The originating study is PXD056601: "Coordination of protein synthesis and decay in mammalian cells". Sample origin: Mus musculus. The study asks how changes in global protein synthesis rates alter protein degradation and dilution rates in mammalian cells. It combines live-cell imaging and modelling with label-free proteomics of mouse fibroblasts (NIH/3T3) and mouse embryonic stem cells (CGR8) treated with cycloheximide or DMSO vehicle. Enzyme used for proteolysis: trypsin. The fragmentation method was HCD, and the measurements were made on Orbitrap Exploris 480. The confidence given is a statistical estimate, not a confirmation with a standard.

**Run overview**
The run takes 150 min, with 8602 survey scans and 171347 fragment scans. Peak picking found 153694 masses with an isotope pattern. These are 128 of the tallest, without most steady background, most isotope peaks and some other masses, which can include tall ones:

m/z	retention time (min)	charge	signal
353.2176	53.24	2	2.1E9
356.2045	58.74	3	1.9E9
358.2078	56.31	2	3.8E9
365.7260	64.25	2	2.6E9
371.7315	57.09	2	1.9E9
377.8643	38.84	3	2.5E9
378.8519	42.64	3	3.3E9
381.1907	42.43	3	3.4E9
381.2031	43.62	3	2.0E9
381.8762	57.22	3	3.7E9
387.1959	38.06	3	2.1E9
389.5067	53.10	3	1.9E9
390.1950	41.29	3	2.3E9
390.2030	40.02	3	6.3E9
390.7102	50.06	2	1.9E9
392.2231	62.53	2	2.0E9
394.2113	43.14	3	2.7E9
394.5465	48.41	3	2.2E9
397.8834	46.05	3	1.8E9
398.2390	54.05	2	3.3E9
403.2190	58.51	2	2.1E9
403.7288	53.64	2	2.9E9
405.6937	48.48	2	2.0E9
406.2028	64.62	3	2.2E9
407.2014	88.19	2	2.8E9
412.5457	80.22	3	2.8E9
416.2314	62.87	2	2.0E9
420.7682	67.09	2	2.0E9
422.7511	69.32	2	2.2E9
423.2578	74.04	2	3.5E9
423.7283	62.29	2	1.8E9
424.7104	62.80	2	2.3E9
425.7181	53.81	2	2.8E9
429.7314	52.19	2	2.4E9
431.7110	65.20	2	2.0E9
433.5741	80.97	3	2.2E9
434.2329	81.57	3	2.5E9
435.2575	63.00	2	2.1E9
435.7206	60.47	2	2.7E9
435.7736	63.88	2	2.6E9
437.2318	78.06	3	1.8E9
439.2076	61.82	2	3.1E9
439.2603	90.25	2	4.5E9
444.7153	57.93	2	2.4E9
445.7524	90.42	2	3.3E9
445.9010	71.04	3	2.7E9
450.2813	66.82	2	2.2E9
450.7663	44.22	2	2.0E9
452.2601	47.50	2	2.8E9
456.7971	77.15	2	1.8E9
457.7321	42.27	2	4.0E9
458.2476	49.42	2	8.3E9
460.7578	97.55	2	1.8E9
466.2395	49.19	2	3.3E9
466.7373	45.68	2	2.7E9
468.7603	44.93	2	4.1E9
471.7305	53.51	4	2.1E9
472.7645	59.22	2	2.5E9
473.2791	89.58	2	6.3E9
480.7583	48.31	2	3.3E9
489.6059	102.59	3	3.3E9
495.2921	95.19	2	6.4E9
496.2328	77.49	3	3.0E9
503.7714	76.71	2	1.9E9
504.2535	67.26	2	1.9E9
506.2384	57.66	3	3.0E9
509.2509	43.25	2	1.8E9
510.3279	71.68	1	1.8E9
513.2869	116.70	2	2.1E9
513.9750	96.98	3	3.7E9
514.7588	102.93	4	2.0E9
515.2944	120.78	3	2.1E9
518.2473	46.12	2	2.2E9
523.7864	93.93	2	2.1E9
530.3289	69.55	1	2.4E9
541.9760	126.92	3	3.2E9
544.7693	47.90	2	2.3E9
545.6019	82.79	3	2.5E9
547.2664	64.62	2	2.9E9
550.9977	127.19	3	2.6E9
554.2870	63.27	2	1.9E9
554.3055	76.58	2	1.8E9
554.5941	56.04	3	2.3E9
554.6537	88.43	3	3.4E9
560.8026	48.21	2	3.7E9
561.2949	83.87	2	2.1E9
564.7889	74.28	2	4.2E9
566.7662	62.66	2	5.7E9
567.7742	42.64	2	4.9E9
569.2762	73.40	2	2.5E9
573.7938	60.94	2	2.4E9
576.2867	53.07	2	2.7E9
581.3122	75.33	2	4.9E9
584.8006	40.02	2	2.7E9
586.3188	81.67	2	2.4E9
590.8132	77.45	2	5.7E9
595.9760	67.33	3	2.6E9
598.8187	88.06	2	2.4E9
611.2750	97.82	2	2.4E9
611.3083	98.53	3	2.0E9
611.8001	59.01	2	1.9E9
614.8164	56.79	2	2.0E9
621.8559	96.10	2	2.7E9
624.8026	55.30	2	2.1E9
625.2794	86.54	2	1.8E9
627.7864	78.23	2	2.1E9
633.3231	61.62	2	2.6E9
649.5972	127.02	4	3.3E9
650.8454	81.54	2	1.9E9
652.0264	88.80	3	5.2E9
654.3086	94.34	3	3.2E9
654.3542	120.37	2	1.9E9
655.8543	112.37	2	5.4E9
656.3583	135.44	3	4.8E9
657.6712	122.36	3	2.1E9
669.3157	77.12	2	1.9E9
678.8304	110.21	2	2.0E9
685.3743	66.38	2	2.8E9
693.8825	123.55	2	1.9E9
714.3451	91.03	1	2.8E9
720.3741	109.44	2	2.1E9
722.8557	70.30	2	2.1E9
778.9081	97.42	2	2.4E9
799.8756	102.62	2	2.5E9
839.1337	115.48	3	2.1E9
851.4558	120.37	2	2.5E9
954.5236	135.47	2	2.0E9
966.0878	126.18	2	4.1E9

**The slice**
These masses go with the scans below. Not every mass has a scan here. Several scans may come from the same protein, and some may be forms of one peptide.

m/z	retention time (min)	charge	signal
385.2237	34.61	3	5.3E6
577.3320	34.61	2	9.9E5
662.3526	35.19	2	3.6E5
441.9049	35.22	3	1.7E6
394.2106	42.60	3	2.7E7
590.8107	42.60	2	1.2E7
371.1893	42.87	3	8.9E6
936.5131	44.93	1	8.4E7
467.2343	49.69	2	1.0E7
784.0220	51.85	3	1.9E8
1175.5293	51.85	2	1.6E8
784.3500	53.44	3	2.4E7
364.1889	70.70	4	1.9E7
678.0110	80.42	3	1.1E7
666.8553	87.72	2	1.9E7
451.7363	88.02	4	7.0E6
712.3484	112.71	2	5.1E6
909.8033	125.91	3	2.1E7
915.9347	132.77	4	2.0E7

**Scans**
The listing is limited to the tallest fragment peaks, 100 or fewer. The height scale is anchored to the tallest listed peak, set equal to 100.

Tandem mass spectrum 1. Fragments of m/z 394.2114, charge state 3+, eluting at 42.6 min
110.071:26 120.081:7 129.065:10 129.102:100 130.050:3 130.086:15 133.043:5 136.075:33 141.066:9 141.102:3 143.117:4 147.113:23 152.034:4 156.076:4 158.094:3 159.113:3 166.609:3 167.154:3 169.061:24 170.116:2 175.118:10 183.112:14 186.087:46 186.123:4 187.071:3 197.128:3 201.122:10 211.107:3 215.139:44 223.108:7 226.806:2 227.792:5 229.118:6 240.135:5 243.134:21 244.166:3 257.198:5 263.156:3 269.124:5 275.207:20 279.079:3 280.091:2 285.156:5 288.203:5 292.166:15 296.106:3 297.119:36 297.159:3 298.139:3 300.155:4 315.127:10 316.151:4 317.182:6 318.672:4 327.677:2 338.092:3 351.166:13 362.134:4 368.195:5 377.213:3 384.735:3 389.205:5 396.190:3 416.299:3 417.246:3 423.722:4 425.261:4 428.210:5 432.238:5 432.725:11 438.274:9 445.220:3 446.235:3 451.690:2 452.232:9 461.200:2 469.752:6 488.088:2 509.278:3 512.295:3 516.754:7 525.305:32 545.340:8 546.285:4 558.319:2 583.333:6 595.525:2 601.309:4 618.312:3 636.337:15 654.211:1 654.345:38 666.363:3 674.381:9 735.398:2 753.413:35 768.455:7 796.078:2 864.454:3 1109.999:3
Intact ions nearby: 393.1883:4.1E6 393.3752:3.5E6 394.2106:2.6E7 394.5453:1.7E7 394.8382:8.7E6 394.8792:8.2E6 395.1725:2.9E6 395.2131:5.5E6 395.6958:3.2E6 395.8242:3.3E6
Top candidate: LEGQVESYKK (prob. 0.99)
Source protein: Protein Hook homolog 3 (Hook3, Q8BUK6)
Fragment annotation: y1 at 147.113, y2 at 275.207, y3 at 438.274, y4 at 525.305, y4++ at 263.156, y5 at 654.345, y5++ at 327.677, y6 at 753.413, y6++ at 377.213, y8++ at 469.752, b2 at 243.134, b3 at 300.155, b4 at 428.210, y1-H2O at 129.102, y1-NH3 at 130.086, y2-H2O at 257.198, y5-H2O at 636.337, y5-H2O++ at 318.672, y6-H2O at 735.398, y7-H2O++ at 432.238, y7-NH3++ at 432.725, a2 at 215.139, int(GQV) at 285.156, int(EGQ-H2O) at 297.119, int(VES-H2O) at 298.139, int(EGQ) at 315.127, int(VES) at 316.151, imm. Y at 136.075

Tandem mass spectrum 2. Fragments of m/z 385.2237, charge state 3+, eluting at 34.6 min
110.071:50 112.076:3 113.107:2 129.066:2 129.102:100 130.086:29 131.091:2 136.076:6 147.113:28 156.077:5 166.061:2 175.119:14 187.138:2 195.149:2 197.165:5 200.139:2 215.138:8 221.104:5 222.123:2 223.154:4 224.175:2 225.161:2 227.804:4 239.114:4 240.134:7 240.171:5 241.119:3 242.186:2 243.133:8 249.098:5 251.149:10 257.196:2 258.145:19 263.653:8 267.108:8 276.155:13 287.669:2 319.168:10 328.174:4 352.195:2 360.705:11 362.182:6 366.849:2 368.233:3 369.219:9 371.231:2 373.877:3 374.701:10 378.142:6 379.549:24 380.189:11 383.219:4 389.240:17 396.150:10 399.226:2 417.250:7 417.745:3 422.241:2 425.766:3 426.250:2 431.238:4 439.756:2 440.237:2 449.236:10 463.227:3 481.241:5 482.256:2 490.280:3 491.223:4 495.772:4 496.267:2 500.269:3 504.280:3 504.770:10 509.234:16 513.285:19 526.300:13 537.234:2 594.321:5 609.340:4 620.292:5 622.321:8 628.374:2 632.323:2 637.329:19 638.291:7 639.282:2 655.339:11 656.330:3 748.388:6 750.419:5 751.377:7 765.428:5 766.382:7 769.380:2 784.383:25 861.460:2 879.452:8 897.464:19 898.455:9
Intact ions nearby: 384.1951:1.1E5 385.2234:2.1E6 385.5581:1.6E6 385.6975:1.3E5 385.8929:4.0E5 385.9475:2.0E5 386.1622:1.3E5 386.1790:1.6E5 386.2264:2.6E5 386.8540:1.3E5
Top candidate: KKLEEHLEK (prob. 0.99)
Source protein: Protein Hook homolog 3 (Hook3, Q8BUK6)
Fragment annotation: y1 at 147.113, y2 at 276.155, y3 at 389.240, y4 at 526.300, y4++ at 263.653, y5 at 655.339, y5++ at 328.174, y6 at 784.383, y7 at 897.464, y7++ at 449.236, y8++ at 513.285, b2 at 257.196, b2++ at 129.102, b5 at 628.374, b6 at 765.428, b6++ at 383.219, b7++ at 439.756, b8++ at 504.280, y1-NH3 at 130.086, y2-H2O at 258.145, y3-H2O at 371.231, y5-H2O at 637.329, y5-H2O++ at 319.168, y6-H2O at 766.382, y7-H2O at 879.452, y7-H2O++ at 440.237, y8-NH3++ at 504.770, b2-NH3 at 240.171, b6-NH3 at 748.388, b6-NH3++ at 374.701, b7-NH3++ at 431.238, b8-NH3++ at 495.772, p-NH3+++ at 379.549, int(LE-CO) at 215.138, int(HL-CO) at 223.154, int(EH-CO) at 239.114, int(KL) at 242.186, int(LE) at 243.133, int(EH-H2O) at 249.098, int(HL) at 251.149, int(EH) at 267.108, int(EEH-H2O) at 378.142, int(EEH) at 396.150, int(KLEE) at 500.269, int(LEEH) at 509.234, imm. H at 110.071, y1-NH3 iso1 at 131.091

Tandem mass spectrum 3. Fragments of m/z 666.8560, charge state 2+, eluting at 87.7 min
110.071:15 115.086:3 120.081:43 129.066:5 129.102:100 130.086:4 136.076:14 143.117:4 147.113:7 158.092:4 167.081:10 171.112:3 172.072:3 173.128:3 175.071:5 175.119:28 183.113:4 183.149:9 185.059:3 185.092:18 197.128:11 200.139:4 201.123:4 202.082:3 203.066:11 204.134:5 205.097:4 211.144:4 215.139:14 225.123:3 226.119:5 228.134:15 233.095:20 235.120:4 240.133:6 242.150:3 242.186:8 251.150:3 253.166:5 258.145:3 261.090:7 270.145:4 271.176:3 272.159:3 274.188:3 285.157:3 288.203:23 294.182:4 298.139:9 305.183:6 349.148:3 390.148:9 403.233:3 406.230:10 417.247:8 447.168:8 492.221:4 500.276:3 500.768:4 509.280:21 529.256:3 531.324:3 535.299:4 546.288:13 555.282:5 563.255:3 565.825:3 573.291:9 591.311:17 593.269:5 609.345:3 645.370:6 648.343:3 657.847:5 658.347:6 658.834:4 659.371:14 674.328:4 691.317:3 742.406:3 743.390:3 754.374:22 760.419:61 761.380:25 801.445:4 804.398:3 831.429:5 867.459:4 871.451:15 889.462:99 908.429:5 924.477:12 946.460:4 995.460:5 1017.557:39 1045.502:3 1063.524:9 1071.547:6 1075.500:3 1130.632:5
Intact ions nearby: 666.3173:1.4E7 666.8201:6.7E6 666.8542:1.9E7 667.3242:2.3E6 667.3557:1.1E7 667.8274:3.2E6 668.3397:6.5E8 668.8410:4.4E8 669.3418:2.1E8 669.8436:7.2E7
Top candidate: DSLKETIEELR (prob. 0.99)
Source protein: Protein Hook homolog 3 (Hook3, Q8BUK6)
Fragment annotation: y1 at 175.119, y2 at 288.203, y3 at 417.247, y4 at 546.288, y5 at 659.371, y6 at 760.419, y7 at 889.462, y8 at 1017.557, y8++ at 509.280, y9 at 1130.632, y9++ at 565.825, y10++ at 609.345, b2 at 203.066, b5 at 573.291, b6 at 674.328, b9 at 1045.502, y1-NH3 at 158.092, y2-NH3 at 271.176, y4-NH3 at 529.256, y6-H2O at 742.406, y6-NH3 at 743.390, y7-H2O at 871.451, y8-H2O++ at 500.276, y8-NH3++ at 500.768, b2-H2O at 185.059, b3-H2O at 298.139, b5-H2O at 555.282, a2 at 175.071, p-H2O++ at 657.847, p-NH3++ at 658.347, int(SL-CO) at 173.128, int(SL-H2O) at 183.113, int(TI-H2O) at 197.128, int(SL) at 201.123, int(TI) at 215.139, int(KE-H2O) at 240.133, int(LK) at 242.186, int(KE) at 258.145
Likely interfering peptide: EMFGLYGQTTGK, charge 2, m/z 666.32; its peaks: y1 at 147.113, y2 at 204.134, b2 at 261.090, y3 at 305.183, y4 at 406.230, y6 at 591.311, y7 at 754.374, y8 at 867.459, y9 at 924.477, y10 at 1071.547

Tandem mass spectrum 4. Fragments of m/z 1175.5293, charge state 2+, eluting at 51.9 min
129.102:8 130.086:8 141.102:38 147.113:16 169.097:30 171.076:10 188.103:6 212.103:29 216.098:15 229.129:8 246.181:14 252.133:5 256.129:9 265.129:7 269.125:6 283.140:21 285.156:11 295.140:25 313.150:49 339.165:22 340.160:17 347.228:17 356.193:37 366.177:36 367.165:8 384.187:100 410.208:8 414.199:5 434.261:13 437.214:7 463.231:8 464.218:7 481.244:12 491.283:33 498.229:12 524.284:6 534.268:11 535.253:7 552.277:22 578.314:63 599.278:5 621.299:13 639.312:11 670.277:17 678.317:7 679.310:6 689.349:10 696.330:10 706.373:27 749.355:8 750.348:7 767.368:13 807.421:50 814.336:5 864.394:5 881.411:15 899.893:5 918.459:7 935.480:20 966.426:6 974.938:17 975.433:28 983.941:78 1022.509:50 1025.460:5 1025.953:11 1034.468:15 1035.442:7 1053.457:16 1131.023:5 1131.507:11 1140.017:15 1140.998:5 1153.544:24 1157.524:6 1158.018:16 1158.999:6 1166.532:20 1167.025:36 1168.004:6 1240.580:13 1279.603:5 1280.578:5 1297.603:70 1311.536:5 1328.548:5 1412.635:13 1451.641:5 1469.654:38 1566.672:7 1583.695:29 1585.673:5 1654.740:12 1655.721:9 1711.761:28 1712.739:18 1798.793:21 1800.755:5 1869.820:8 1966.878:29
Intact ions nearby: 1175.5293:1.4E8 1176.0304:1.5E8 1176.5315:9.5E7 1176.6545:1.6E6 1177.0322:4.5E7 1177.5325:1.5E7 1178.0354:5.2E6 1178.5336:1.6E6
Top candidate: APNTPASGANGDGSMSQTQSGSTVK (prob. 0.99)
Source protein: Protease 1 (P15636, Achromobacter lyticus), a common contaminant
Fragment annotation: y1 at 147.113, y2 at 246.181, y3 at 347.228, y4 at 434.261, y5 at 491.283, y6 at 578.314, y7 at 706.373, y8 at 807.421, y9 at 935.480, y10 at 1022.509, y11 at 1153.544, y12 at 1240.580, y13 at 1297.603, y14 at 1412.635, y15 at 1469.654, y16 at 1583.695, y17 at 1654.740, y18 at 1711.761, y19 at 1798.793, y19++ at 899.893, y20 at 1869.820, y21 at 1966.878, y21++ at 983.941, y22++ at 1034.468, y24++ at 1140.017, b2 at 169.097, b3 at 283.140, b4 at 384.187, b5 at 481.244, b6 at 552.277, b7 at 639.312, b8 at 696.330, b9 at 767.368, b10 at 881.411, b12 at 1053.457, b15 at 1328.548, y1-H2O at 129.102, y1-NH3 at 130.086, y7-NH3 at 689.349, y9-NH3 at 918.459, y13-H2O at 1279.603, y13-NH3 at 1280.578, y15-H2O at 1451.641, y16-NH3 at 1566.672, y21-H2O++ at 974.938, y21-NH3++ at 975.433, y22-H2O++ at 1025.460, y22-NH3++ at 1025.953, y24-NH3++ at 1131.507, b3-H2O at 265.129, b4-H2O at 366.177, b4-NH3 at 367.165, b5-H2O at 463.231, b5-NH3 at 464.218, b6-H2O at 534.268, b6-NH3 at 535.253, b7-H2O at 621.299, b8-H2O at 678.317, b8-NH3 at 679.310, b9-H2O at 749.355, b9-NH3 at 750.348, b12-H2O at 1035.442, b15-NH3 at 1311.536, a2 at 141.102, a4 at 356.193, a6 at 524.284, p-H2O++ at 1166.532, p-NH3++ at 1167.025, int(NT-CO) at 188.103, int(PN) at 212.103, int(NT) at 216.098, int(PAS) at 256.129, int(PNT-H2O) at 295.140, int(PNT) at 313.150, int(PASGAN) at 498.229

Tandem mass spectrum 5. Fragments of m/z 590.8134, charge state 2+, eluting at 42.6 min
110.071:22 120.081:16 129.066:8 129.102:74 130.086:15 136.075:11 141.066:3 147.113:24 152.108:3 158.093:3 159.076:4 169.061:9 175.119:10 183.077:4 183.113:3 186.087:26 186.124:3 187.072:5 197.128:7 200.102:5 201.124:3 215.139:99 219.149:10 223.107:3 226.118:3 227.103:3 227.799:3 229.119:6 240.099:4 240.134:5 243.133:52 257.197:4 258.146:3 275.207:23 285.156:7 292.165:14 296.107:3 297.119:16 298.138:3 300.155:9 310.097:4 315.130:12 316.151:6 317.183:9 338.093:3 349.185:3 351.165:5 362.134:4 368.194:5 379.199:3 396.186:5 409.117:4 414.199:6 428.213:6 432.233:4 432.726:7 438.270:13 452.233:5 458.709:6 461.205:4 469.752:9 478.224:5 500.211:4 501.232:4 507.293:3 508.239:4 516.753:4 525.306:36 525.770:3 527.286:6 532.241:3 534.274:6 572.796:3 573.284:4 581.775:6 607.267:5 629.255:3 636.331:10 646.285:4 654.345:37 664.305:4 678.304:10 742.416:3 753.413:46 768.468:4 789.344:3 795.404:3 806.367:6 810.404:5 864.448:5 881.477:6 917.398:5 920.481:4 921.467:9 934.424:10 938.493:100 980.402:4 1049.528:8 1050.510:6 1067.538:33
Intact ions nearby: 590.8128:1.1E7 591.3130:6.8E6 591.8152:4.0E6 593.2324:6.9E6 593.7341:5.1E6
Same neutral mass as scan 1, in a different charge state and at about the same time. The peaks in common include scan 1's b4, y1, y2, y3, y4, y5, y6 and y8++.
Top candidate: LEGQVESYKK (prob. 0.99)
Source protein: Protein Hook homolog 3 (Hook3, Q8BUK6)
Fragment annotation: y1 at 147.113, y2 at 275.207, y3 at 438.270, y4 at 525.306, y5 at 654.345, y6 at 753.413, y7 at 881.477, y8 at 938.493, y8++ at 469.752, y9 at 1067.538, y9++ at 534.274, b2 at 243.133, b3 at 300.155, b4 at 428.213, b5 at 527.286, y1-H2O at 129.102, y1-NH3 at 130.086, y2-H2O at 257.197, y4-H2O at 507.293, y5-H2O at 636.331, y7-NH3 at 864.448, y7-H2O++ at 432.233, y7-NH3++ at 432.726, y8-H2O at 920.481, y8-NH3 at 921.467, y9-H2O at 1049.528, y9-NH3 at 1050.510, a2 at 215.139, int(GQ-CO) at 158.093, int(EG-CO) at 159.076, int(EG-H2O) at 169.061, int(GQ) at 186.087, int(EG) at 187.072, int(VE-CO) at 201.124, int(VE) at 229.119, int(GQV) at 285.156, int(YK) at 292.165, int(EGQ-H2O) at 297.119, int(VES-H2O) at 298.138, int(EGQ) at 315.130, int(VES) at 316.151, int(SYK) at 379.199, int(EGQV) at 414.199, int(ESYK) at 508.239, imm. Y at 136.075

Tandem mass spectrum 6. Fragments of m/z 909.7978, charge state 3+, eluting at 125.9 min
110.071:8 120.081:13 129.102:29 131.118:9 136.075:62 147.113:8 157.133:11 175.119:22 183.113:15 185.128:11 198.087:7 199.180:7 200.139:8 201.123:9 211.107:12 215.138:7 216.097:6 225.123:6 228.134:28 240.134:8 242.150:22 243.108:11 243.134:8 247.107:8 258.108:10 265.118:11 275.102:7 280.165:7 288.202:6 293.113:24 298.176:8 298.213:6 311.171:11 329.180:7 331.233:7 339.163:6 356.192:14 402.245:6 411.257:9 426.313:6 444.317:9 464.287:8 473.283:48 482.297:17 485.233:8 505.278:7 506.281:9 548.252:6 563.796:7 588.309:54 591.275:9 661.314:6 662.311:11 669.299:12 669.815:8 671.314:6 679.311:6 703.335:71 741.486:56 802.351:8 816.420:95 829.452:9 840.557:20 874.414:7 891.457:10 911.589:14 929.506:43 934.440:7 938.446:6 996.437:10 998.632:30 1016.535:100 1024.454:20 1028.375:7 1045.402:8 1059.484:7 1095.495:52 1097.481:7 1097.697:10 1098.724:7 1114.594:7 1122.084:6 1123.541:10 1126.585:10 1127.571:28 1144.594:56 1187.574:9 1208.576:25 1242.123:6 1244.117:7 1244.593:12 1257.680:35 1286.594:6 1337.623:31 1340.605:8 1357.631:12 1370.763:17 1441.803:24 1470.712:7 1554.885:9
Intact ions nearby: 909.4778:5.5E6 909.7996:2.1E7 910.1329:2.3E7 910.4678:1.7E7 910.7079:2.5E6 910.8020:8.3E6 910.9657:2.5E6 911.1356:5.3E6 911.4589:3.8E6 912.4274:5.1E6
Top candidate: LNQEDSDNEKIALLQSLLDDANLR (prob. 0.99)
Source protein: Protein Hook homolog 3 (Hook3, Q8BUK6)
Fragment annotation: y1 at 175.119, y2 at 288.202, y3 at 402.245, y4 at 473.283, y5 at 588.309, y6 at 703.335, y7 at 816.420, y8 at 929.506, y9 at 1016.535, y10 at 1144.594, y11 at 1257.680, y12 at 1370.763, y13 at 1441.803, y14 at 1554.885, y20++ at 1122.084, b2 at 228.134, b3 at 356.192, b4 at 485.233, b9 at 1045.402, b11 at 1286.594, b12 at 1357.631, b12++ at 679.311, b13 at 1470.712, y10-H2O at 1126.585, y10-NH3 at 1127.571, y10-H2O++ at 563.796, y22-NH3++ at 1242.123, b2-NH3 at 211.107, b3-NH3 at 339.163, b9-NH3 at 1028.375, b12-NH3 at 1340.605, a2 at 200.139, int(IA-CO) at 157.133, int(SL-H2O) at 183.113, int(IA) at 185.128, int(QS-H2O) at 198.087, int(SL) at 201.123, int(QS) at 216.097, int(LQ) at 242.150, int(NQ) at 243.108, int(QE) at 258.108, int(IAL) at 298.213, int(LQS-H2O) at 311.171, int(LQS) at 329.180
Likely interfering peptide: VDIDDHTDLAIEYEVSAVPTVLAIK, charge 3, m/z 909.48; its peaks: y1 at 147.113, y3 at 331.233, y4 at 444.317, y7 at 741.486, y8 at 840.557, y9 at 911.589, b9 at 1024.454, b10 at 1095.495, y11 at 1097.697, b11 at 1208.576, b12 at 1337.623

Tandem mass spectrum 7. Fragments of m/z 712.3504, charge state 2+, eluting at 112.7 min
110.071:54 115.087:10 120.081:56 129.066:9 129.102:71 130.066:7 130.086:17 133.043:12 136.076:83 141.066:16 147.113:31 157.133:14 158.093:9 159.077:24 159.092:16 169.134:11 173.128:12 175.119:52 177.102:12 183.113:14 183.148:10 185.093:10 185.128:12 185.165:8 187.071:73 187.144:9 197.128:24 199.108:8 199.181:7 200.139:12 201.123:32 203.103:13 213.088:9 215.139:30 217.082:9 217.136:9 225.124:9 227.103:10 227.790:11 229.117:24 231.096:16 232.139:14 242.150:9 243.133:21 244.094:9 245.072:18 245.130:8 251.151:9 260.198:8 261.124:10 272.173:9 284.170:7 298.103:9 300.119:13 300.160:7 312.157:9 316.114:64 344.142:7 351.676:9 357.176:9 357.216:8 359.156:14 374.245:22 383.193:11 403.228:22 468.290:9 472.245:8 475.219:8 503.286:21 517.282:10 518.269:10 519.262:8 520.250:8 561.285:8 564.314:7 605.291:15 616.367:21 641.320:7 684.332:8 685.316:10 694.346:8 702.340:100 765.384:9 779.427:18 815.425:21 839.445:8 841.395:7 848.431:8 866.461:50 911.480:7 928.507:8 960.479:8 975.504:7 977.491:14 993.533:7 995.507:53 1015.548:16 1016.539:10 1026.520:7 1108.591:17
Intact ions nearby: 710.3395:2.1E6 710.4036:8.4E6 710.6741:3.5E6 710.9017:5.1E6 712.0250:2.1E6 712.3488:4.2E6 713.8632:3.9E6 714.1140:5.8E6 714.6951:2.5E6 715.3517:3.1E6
Top candidate: ADEIESYLENLK (prob. 0.99)
Source protein: Transmembrane protein 87A (Tmem87a, Q8BXN9)
Fragment annotation: y1 at 147.113, y2 at 260.198, y3 at 374.245, y4 at 503.286, y5 at 616.367, y6 at 779.427, y7 at 866.461, y8 at 995.507, y9 at 1108.591, b2 at 187.071, b3 at 316.114, y1-H2O at 129.102, y1-NH3 at 130.086, y3-NH3 at 357.216, y8-H2O at 977.491, b3-H2O at 298.103, a2 at 159.077, int(LEN) at 357.176, imm. Y at 136.076

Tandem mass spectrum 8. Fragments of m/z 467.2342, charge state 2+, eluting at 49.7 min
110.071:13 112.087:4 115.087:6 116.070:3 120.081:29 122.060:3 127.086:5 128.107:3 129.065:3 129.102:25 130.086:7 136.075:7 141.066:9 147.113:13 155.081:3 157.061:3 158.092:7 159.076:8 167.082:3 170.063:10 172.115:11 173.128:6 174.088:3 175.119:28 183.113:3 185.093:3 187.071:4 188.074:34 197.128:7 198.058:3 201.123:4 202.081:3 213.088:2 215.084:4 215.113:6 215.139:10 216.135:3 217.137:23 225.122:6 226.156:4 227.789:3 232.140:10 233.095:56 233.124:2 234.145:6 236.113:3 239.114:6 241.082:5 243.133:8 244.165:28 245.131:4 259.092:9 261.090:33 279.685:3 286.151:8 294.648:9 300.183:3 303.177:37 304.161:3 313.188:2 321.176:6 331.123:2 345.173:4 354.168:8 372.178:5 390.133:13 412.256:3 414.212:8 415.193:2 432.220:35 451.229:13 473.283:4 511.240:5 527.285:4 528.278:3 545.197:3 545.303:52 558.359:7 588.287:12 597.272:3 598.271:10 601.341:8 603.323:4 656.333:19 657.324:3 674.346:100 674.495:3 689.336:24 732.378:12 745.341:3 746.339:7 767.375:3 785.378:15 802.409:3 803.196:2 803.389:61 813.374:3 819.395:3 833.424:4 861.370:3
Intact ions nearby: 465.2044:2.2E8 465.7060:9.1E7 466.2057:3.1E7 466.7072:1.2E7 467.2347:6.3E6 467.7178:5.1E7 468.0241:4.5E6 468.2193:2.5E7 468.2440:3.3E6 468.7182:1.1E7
Top candidate: MITHFER (prob. 0.99)
Source protein: Transmembrane protein 87A (Tmem87a, Q8BXN9)
Fragment annotation: y1 at 175.119, y2 at 304.161, y3 at 451.229, y4 at 588.287, y4++ at 294.648, y5 at 689.336, y5++ at 345.173, b2 at 245.131, y1-NH3 at 158.092, y2-H2O at 286.151, a2 at 217.137, imm. H at 110.071, imm. R-NH3 at 112.087, imm. F at 120.081
Likely interfering peptide: VTMQQVAR, charge 2, m/z 466.75; its peaks: b2 at 201.123, y4 at 473.283, y5 at 601.341, y6 at 732.378, y7 at 833.424

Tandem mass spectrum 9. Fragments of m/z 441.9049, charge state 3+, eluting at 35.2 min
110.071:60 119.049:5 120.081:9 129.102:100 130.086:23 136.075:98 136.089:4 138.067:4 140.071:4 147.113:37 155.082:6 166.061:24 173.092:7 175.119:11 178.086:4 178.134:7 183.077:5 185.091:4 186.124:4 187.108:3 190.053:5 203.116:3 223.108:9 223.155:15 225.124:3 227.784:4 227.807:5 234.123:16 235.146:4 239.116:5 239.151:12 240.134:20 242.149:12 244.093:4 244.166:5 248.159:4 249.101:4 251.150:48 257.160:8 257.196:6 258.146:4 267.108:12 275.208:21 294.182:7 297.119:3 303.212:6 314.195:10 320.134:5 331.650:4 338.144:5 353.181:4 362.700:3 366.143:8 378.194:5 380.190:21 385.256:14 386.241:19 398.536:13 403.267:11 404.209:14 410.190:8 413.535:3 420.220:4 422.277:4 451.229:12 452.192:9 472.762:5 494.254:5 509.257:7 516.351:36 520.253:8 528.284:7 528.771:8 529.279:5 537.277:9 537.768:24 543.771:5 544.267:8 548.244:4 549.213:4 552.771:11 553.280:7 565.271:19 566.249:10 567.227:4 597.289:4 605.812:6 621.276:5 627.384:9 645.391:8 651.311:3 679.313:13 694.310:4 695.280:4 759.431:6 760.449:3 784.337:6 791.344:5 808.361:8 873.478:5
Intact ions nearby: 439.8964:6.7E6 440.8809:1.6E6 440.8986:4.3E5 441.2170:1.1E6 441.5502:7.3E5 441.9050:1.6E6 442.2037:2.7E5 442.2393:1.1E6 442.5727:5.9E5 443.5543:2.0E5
Top candidate: LHEANNELQKK (prob. 0.99)
Source protein: Protein Hook homolog 3 (Hook3, Q8BUK6)
Fragment annotation: y1 at 147.113, y2 at 275.208, y3 at 403.267, y4 at 516.351, y5 at 645.391, y6 at 759.431, y7 at 873.478, y8++ at 472.762, y9++ at 537.277, y10++ at 605.812, y10+++ at 404.209, b2 at 251.150, b3 at 380.190, b4 at 451.229, b5 at 565.271, b6 at 679.313, b7 at 808.361, y1-H2O at 129.102, y1-NH3 at 130.086, y2-H2O at 257.196, y3-H2O at 385.256, y3-NH3 at 386.241, y5-H2O at 627.384, y5-H2O++ at 314.195, y9-H2O++ at 528.284, y9-NH3++ at 528.771, y10-NH3++ at 597.289, b5-NH3 at 548.244, b6-NH3++ at 331.650, a2 at 223.155, int(HEA-H2O) at 320.134, int(HEA) at 338.144, imm. H at 110.071

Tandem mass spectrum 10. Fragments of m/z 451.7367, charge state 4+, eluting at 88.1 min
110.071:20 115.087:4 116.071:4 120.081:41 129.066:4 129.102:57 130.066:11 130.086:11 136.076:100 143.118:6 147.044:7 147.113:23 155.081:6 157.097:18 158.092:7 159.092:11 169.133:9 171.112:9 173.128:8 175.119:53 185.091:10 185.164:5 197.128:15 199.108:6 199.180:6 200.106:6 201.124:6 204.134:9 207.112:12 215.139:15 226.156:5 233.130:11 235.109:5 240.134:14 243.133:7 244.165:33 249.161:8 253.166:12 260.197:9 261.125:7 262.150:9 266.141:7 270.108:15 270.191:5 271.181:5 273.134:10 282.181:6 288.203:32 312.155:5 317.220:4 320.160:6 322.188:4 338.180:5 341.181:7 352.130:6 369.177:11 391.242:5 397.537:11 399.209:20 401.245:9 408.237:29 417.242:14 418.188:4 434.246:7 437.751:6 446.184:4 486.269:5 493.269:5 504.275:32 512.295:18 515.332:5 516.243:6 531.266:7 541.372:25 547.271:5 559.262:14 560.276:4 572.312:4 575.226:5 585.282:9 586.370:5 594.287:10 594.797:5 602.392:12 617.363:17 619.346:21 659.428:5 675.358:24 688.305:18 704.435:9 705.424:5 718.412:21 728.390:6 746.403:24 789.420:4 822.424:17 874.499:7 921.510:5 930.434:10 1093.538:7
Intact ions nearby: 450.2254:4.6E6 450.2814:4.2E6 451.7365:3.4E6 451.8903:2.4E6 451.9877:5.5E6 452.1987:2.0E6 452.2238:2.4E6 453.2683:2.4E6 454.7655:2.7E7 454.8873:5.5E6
Top candidate: IRC[Carbamidomethyl]EELEKEISELR (prob. 0.99)
Source protein: Protein Hook homolog 3 (Hook3, Q8BUK6)
Fragment annotation: y1 at 175.119, y2 at 288.203, y3 at 417.242, y4 at 504.275, y5 at 617.363, y6 at 746.403, y7 at 874.499, y7++ at 437.751, b2 at 270.191, b4 at 559.262, b5 at 688.305, b7 at 930.434, b9++ at 594.287, y1-NH3 at 158.092, y4-H2O at 486.269, y6-H2O at 728.390, y8-H2O++ at 493.269, b2-NH3 at 253.166, b9-H2O++ at 585.282, a4 at 531.266, int(RC[Carbamidomethyl]EE) at 575.226

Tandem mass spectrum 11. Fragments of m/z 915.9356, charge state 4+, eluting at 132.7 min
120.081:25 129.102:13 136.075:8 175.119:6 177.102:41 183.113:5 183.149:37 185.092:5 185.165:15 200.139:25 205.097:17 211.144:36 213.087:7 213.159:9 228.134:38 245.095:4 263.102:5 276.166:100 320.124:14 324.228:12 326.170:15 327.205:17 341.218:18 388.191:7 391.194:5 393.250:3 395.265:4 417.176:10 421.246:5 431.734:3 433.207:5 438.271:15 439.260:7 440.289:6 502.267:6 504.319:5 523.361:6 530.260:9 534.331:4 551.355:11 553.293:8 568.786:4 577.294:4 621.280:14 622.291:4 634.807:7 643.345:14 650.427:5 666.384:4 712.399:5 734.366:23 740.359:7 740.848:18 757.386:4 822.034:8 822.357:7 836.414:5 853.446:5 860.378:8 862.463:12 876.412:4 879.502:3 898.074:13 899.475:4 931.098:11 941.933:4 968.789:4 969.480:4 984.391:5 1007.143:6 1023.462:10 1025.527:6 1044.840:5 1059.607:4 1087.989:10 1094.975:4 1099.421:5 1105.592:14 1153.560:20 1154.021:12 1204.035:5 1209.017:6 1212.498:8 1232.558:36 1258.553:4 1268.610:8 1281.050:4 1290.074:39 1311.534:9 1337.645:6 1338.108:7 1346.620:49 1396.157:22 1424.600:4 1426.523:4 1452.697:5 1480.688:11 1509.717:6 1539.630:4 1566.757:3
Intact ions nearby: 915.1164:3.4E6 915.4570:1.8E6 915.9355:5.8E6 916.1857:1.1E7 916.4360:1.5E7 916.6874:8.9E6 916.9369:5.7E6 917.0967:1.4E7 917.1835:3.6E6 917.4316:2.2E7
Top candidate: GFDPLLNLVLDGTMEYMRDPDDQYKLTEDTR (prob. 0.99)
Source protein: U6 snRNA-associated Sm-like protein LSm7 (Lsm7, Q9CQQ8)
Fragment annotation: y1 at 175.119, y2 at 276.166, y3 at 391.194, y5 at 621.280, y6 at 734.366, y7 at 862.463, y7++ at 431.734, y8 at 1025.527, y9++ at 577.294, y10 at 1268.610, y10++ at 634.807, y12 at 1480.688, y12++ at 740.848, y14++ at 876.412, y15++ at 941.933, y16++ at 1023.462, y17++ at 1087.989, y19++ at 1204.035, y20+++ at 822.034, y21+++ at 860.378, y22+++ at 898.074, y23+++ at 931.098, y24+++ at 968.789, b2 at 205.097, b3 at 320.124, b4 at 417.176, b5 at 530.260, b6 at 643.345, b7 at 757.386, y9-NH3++ at 568.786, y21-H2O++ at 1281.050, b7-NH3 at 740.359, b8-NH3 at 853.446, a2 at 177.102, a5 at 502.267, int(PL-CO) at 183.149, int(DP-CO) at 185.092, int(LV-CO) at 185.165, int(LN-CO) at 200.139, int(PL) at 211.144, int(DP) at 213.087, int(LV) at 213.159, int(LN) at 228.134, int(FD) at 263.102, int(PLL) at 324.228, int(DPL) at 326.170, int(NLV) at 327.205, int(LLN) at 341.218, int(PLLN) at 438.271, int(LNLV) at 440.289, int(PLLNL) at 551.355, int(PLLNLV) at 650.427, imm. F at 120.081, imm. Y at 136.075

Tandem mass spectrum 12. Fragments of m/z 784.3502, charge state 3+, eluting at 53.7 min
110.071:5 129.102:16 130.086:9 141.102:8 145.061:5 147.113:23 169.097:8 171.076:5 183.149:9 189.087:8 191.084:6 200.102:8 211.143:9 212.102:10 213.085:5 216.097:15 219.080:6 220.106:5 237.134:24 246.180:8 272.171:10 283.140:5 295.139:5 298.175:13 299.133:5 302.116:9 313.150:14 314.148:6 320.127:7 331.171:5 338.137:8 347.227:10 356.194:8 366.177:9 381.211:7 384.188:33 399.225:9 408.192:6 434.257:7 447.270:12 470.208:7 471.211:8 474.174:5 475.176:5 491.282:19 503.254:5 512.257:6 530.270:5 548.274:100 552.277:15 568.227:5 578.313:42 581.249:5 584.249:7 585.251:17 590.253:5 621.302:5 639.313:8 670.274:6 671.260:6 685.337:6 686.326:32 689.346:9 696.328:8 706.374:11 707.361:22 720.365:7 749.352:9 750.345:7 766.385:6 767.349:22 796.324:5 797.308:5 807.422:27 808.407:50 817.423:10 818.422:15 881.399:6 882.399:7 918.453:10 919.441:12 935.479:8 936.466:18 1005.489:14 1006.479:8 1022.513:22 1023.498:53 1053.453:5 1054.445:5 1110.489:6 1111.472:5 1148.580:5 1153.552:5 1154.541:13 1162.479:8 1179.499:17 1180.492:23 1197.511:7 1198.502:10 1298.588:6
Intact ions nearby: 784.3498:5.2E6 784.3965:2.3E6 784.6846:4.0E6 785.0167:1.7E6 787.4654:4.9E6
Against scan 4, this peptide measures about 0.98 Da heavier. The peaks in common include scan 4's b10, b12, y1, y2, y3, y4, y5 and y6. Shifted by that mass: that scan's y7 to 707.361, y8 to 808.407, y9 to 936.466, y10 to 1023.498, y11 to 1154.541.
Top candidate: APNTPASGANGDGSMSQTQ[Deamidated]SGSTVK (prob. 0.75); else APNTPASGANGDGSMSQ[Deamidated]TQSGSTVK (prob. 0.20)
Source protein: Protease 1 (P15636, Achromobacter lyticus), a common contaminant
Fragment annotation, assuming the first: y1 at 147.113, y2 at 246.180, y3 at 347.227, y4 at 434.257, y5 at 491.282, y6 at 578.313, y7 at 707.361, y8 at 808.407, y9 at 936.466, y10 at 1023.498, y10++ at 512.257, y11 at 1154.541, y13 at 1298.588, b2 at 169.097, b3 at 283.140, b4 at 384.188, b6 at 552.277, b7 at 639.313, b8 at 696.328, b10 at 881.399, b12 at 1053.453, b13 at 1110.489, b14 at 1197.511, y1-H2O at 129.102, y1-NH3 at 130.086, y7-H2O at 689.346, y9-H2O at 918.453, y9-NH3 at 919.441, y10-H2O at 1005.489, y10-NH3 at 1006.479, y10-H2O++ at 503.254, b4-H2O at 366.177, b7-H2O at 621.302, b9-H2O at 749.352, b9-NH3 at 750.345, b14-H2O at 1179.499, b14-NH3 at 1180.492, a2 at 141.102, a4 at 356.194, int(SG) at 145.061, int(ST-H2O) at 171.076, int(ST) at 189.087, int(SM-CO) at 191.084, int(PN) at 212.102, int(NT) at 216.097, int(SM) at 219.080, int(PNT-H2O) at 295.139, int(PNT) at 313.150

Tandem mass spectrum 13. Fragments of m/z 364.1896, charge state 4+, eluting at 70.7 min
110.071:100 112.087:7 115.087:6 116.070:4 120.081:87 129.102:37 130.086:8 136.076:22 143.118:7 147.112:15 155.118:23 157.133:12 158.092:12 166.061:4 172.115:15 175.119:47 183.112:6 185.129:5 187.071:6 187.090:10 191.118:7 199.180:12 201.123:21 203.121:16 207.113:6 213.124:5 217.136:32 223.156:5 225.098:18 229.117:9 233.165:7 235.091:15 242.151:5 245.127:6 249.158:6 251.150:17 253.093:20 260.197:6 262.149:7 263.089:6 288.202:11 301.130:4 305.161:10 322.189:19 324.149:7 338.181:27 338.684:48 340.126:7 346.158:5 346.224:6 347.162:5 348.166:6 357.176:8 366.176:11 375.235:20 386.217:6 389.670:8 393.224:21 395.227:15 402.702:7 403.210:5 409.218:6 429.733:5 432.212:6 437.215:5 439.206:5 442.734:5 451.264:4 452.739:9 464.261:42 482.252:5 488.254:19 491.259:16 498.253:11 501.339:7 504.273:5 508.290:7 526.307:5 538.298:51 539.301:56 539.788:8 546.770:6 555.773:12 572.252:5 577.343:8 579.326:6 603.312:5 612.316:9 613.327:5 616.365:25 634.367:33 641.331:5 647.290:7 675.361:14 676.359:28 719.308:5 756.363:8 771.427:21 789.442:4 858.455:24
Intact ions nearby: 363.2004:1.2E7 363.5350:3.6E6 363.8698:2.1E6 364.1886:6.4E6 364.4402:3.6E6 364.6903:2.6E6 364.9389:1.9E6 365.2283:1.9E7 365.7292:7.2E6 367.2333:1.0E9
Top candidate: VMLDHSHGLAAFR (prob. 0.99)
Source protein: Gamma-glutamylaminecyclotransferase (Ggact, Q923B0)
Fragment annotation: y1 at 175.119, y2 at 322.189, y3 at 393.224, y4 at 464.261, y5 at 577.343, y6 at 634.367, y7 at 771.427, y7++ at 386.217, y8 at 858.455, y8++ at 429.733, y9++ at 498.253, y10++ at 555.773, y11++ at 612.316, b8++ at 439.206, y1-NH3 at 158.092, y2-NH3 at 305.161, y10-H2O++ at 546.770, y11-H2O++ at 603.312, a2 at 203.121, int(GLA) at 242.151, int(DHS) at 340.126, int(LDH) at 366.176, imm. H at 110.071, imm. R-NH3 at 112.087, imm. F at 120.081

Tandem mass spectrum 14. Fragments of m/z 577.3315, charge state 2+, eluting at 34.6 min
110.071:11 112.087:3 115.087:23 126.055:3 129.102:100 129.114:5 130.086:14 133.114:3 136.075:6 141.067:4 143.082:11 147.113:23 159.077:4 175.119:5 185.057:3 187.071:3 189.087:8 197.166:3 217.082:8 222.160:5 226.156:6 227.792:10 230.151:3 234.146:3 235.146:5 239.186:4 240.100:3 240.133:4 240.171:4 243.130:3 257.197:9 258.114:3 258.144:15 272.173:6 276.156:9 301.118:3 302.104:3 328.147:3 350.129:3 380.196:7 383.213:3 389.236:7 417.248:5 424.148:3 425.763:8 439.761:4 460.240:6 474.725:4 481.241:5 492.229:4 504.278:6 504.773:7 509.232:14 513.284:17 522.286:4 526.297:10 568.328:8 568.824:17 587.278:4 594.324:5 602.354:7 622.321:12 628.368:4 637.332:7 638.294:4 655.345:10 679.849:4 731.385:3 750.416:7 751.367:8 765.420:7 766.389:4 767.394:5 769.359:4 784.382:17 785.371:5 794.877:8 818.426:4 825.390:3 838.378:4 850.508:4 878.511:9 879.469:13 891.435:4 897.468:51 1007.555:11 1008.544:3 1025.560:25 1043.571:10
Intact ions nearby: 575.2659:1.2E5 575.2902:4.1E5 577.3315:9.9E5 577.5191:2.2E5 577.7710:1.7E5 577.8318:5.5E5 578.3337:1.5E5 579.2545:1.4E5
Same neutral mass as scan 2, in a different charge state and at about the same time. Shared peaks include scan 2's y1, y2, y3, y4, y5, y6, y7 and y8++.
Top candidate: KKLEEHLEK (prob. 0.99)
Source protein: Protein Hook homolog 3 (Hook3, Q8BUK6)
Fragment annotation: y1 at 147.113, y2 at 276.156, y3 at 389.236, y4 at 526.297, y5 at 655.345, y6 at 784.382, y7 at 897.468, y8 at 1025.560, y8++ at 513.284, b2 at 257.197, b5 at 628.368, b6 at 765.420, b6++ at 383.213, b7 at 878.511, b7++ at 439.761, b8 at 1007.555, b8++ at 504.278, y1-H2O at 129.102, y1-NH3 at 130.086, y2-H2O at 258.144, y5-H2O at 637.332, y7-H2O at 879.469, y8-NH3 at 1008.544, y8-NH3++ at 504.773, b2-H2O at 239.186, b2-NH3 at 240.171, a7 at 850.508, p-H2O++ at 568.328, p-NH3++ at 568.824, int(LEEH) at 509.232, imm. H at 110.071

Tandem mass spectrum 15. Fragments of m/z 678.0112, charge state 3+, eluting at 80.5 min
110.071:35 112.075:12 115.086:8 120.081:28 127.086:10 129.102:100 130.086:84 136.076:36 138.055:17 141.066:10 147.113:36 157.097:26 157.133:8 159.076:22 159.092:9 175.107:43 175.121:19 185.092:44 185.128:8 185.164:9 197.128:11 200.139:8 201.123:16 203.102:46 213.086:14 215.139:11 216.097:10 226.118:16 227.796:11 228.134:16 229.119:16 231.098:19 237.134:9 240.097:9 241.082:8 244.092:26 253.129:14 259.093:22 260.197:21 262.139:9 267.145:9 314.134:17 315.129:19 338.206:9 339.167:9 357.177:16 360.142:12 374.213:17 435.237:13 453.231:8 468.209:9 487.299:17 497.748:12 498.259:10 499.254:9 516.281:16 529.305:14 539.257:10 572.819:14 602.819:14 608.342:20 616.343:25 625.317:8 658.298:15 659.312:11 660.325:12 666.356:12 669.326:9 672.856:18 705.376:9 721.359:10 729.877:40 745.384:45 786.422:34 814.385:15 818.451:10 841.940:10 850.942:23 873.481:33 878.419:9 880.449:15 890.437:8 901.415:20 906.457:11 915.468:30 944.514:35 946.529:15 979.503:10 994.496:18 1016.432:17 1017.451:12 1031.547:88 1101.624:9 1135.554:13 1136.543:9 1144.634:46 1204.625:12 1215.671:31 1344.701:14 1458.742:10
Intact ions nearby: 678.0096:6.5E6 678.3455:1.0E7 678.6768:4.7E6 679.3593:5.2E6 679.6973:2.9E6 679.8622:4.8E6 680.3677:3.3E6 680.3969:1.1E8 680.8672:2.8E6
Top candidate: TTEELNEALSAKEEIAQR (prob. 0.99)
Source protein: Protein Hook homolog 3 (Hook3, Q8BUK6)
Fragment annotation: y1 at 175.121, y3 at 374.213, y4 at 487.299, y5 at 616.343, y6 at 745.384, y7 at 873.481, y8 at 944.514, y9 at 1031.547, y9++ at 516.281, y10 at 1144.634, y10++ at 572.819, y11 at 1215.671, y11++ at 608.342, y12 at 1344.701, y12++ at 672.856, y13 at 1458.742, y13++ at 729.877, y14++ at 786.422, y15++ at 850.942, y16++ at 915.468, b2 at 203.102, y13-NH3++ at 721.359, y15-H2O++ at 841.940, y16-H2O++ at 906.457, b2-H2O at 185.092, b3-H2O at 314.134, a2 at 175.107, int(NEA) at 315.129, int(ELN-H2O) at 339.167, int(ELN) at 357.177, int(TEE) at 360.142

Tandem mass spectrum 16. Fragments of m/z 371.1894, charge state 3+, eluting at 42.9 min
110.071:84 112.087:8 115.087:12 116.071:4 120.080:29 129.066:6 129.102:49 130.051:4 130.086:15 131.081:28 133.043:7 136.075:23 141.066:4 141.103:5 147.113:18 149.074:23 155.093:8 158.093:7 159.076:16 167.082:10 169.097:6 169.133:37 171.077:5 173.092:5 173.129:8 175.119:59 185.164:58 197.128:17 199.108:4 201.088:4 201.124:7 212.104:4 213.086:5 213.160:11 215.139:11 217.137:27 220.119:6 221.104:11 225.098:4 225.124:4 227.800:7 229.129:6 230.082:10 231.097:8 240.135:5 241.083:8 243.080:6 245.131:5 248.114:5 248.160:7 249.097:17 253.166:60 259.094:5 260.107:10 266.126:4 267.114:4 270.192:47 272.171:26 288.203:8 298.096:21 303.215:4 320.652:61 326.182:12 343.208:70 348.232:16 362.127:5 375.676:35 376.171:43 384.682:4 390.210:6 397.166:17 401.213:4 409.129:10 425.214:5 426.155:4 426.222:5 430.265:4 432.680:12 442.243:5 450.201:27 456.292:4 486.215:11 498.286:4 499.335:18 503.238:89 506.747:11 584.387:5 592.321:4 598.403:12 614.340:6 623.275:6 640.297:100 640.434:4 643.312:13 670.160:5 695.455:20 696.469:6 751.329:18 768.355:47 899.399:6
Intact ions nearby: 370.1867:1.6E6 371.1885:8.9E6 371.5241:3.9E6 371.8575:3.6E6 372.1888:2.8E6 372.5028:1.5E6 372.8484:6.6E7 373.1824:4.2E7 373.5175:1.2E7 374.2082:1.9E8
Top candidate: VLMQHC[Carbamidomethyl]PAR (prob. 0.99)
Source protein: Lysine-specific demethylase 2A (Kdm2a, P59997)
Fragment annotation: y1 at 175.119, y3 at 343.208, y4 at 503.238, y5 at 640.297, y5++ at 320.652, y6 at 768.355, y6++ at 384.682, y7 at 899.399, y7++ at 450.201, y8++ at 506.747, b2 at 213.160, y1-NH3 at 158.093, y2-NH3 at 229.129, y3-NH3 at 326.182, y4-NH3 at 486.215, y5-NH3 at 623.275, b6-H2O++ at 376.171, a2 at 185.164, int(PA-CO) at 141.103, int(PA) at 169.097, int(LM-CO) at 217.137, int(LM) at 245.131, int(MQ) at 260.107, int(QH) at 266.126, int(HC[Carbamidomethyl]) at 298.096, int(MQH) at 397.166, int(QHC[Carbamidomethyl]) at 426.155, imm. H at 110.071, imm. R-NH3 at 112.087, imm. C(cam) at 133.043

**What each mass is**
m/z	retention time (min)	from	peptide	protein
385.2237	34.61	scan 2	KKLEEHLEK	Hook3
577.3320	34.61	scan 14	KKLEEHLEK	Hook3
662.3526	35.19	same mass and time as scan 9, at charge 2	LHEANNELQKK	Hook3
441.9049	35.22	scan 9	LHEANNELQKK	Hook3
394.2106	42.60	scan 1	LEGQVESYKK	Hook3
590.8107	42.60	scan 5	LEGQVESYKK	Hook3
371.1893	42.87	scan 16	VLMQHC[Carbamidomethyl]PAR	Kdm2a
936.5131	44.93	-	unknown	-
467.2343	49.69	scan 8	MITHFER	Tmem87a
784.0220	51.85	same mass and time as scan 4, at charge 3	APNTPASGANGDGSMSQTQSGSTVK	Protease 1 (P15636) of Achromobacter lyticus, a contaminant
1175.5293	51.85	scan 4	APNTPASGANGDGSMSQTQSGSTVK	Protease 1 (P15636) of Achromobacter lyticus, a contaminant
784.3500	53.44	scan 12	APNTPASGANGDGSMSQTQ[Deamidated]SGSTVK (site uncertain)	Protease 1 (P15636) of Achromobacter lyticus, a contaminant
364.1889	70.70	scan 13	VMLDHSHGLAAFR	Ggact
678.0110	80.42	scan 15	TTEELNEALSAKEEIAQR	Hook3
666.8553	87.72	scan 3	DSLKETIEELR	Hook3
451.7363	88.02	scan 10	IRC[Carbamidomethyl]EELEKEISELR	Hook3
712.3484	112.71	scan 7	ADEIESYLENLK	Tmem87a
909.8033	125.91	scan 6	LNQEDSDNEKIALLQSLLDDANLR	Hook3
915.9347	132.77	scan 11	GFDPLLNLVLDGTMEYMRDPDDQYKLTEDTR	Lsm7

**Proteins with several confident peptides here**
- Scans 1, 2, 3, 5, 6, 9, 10, 14 and 15: 7 peptides of Protein Hook homolog 3 (Hook3, Q8BUK6). These scans cover residues 181-198, 270-283, 316-325, 418-428, 479-502 and 546-565 of its 718 residues.
- Scans 7 and 8: 2 peptides of Transmembrane protein 87A (Tmem87a, Q8BXN9). These scans cover residues 98-109 and 545-551 of its 555 residues.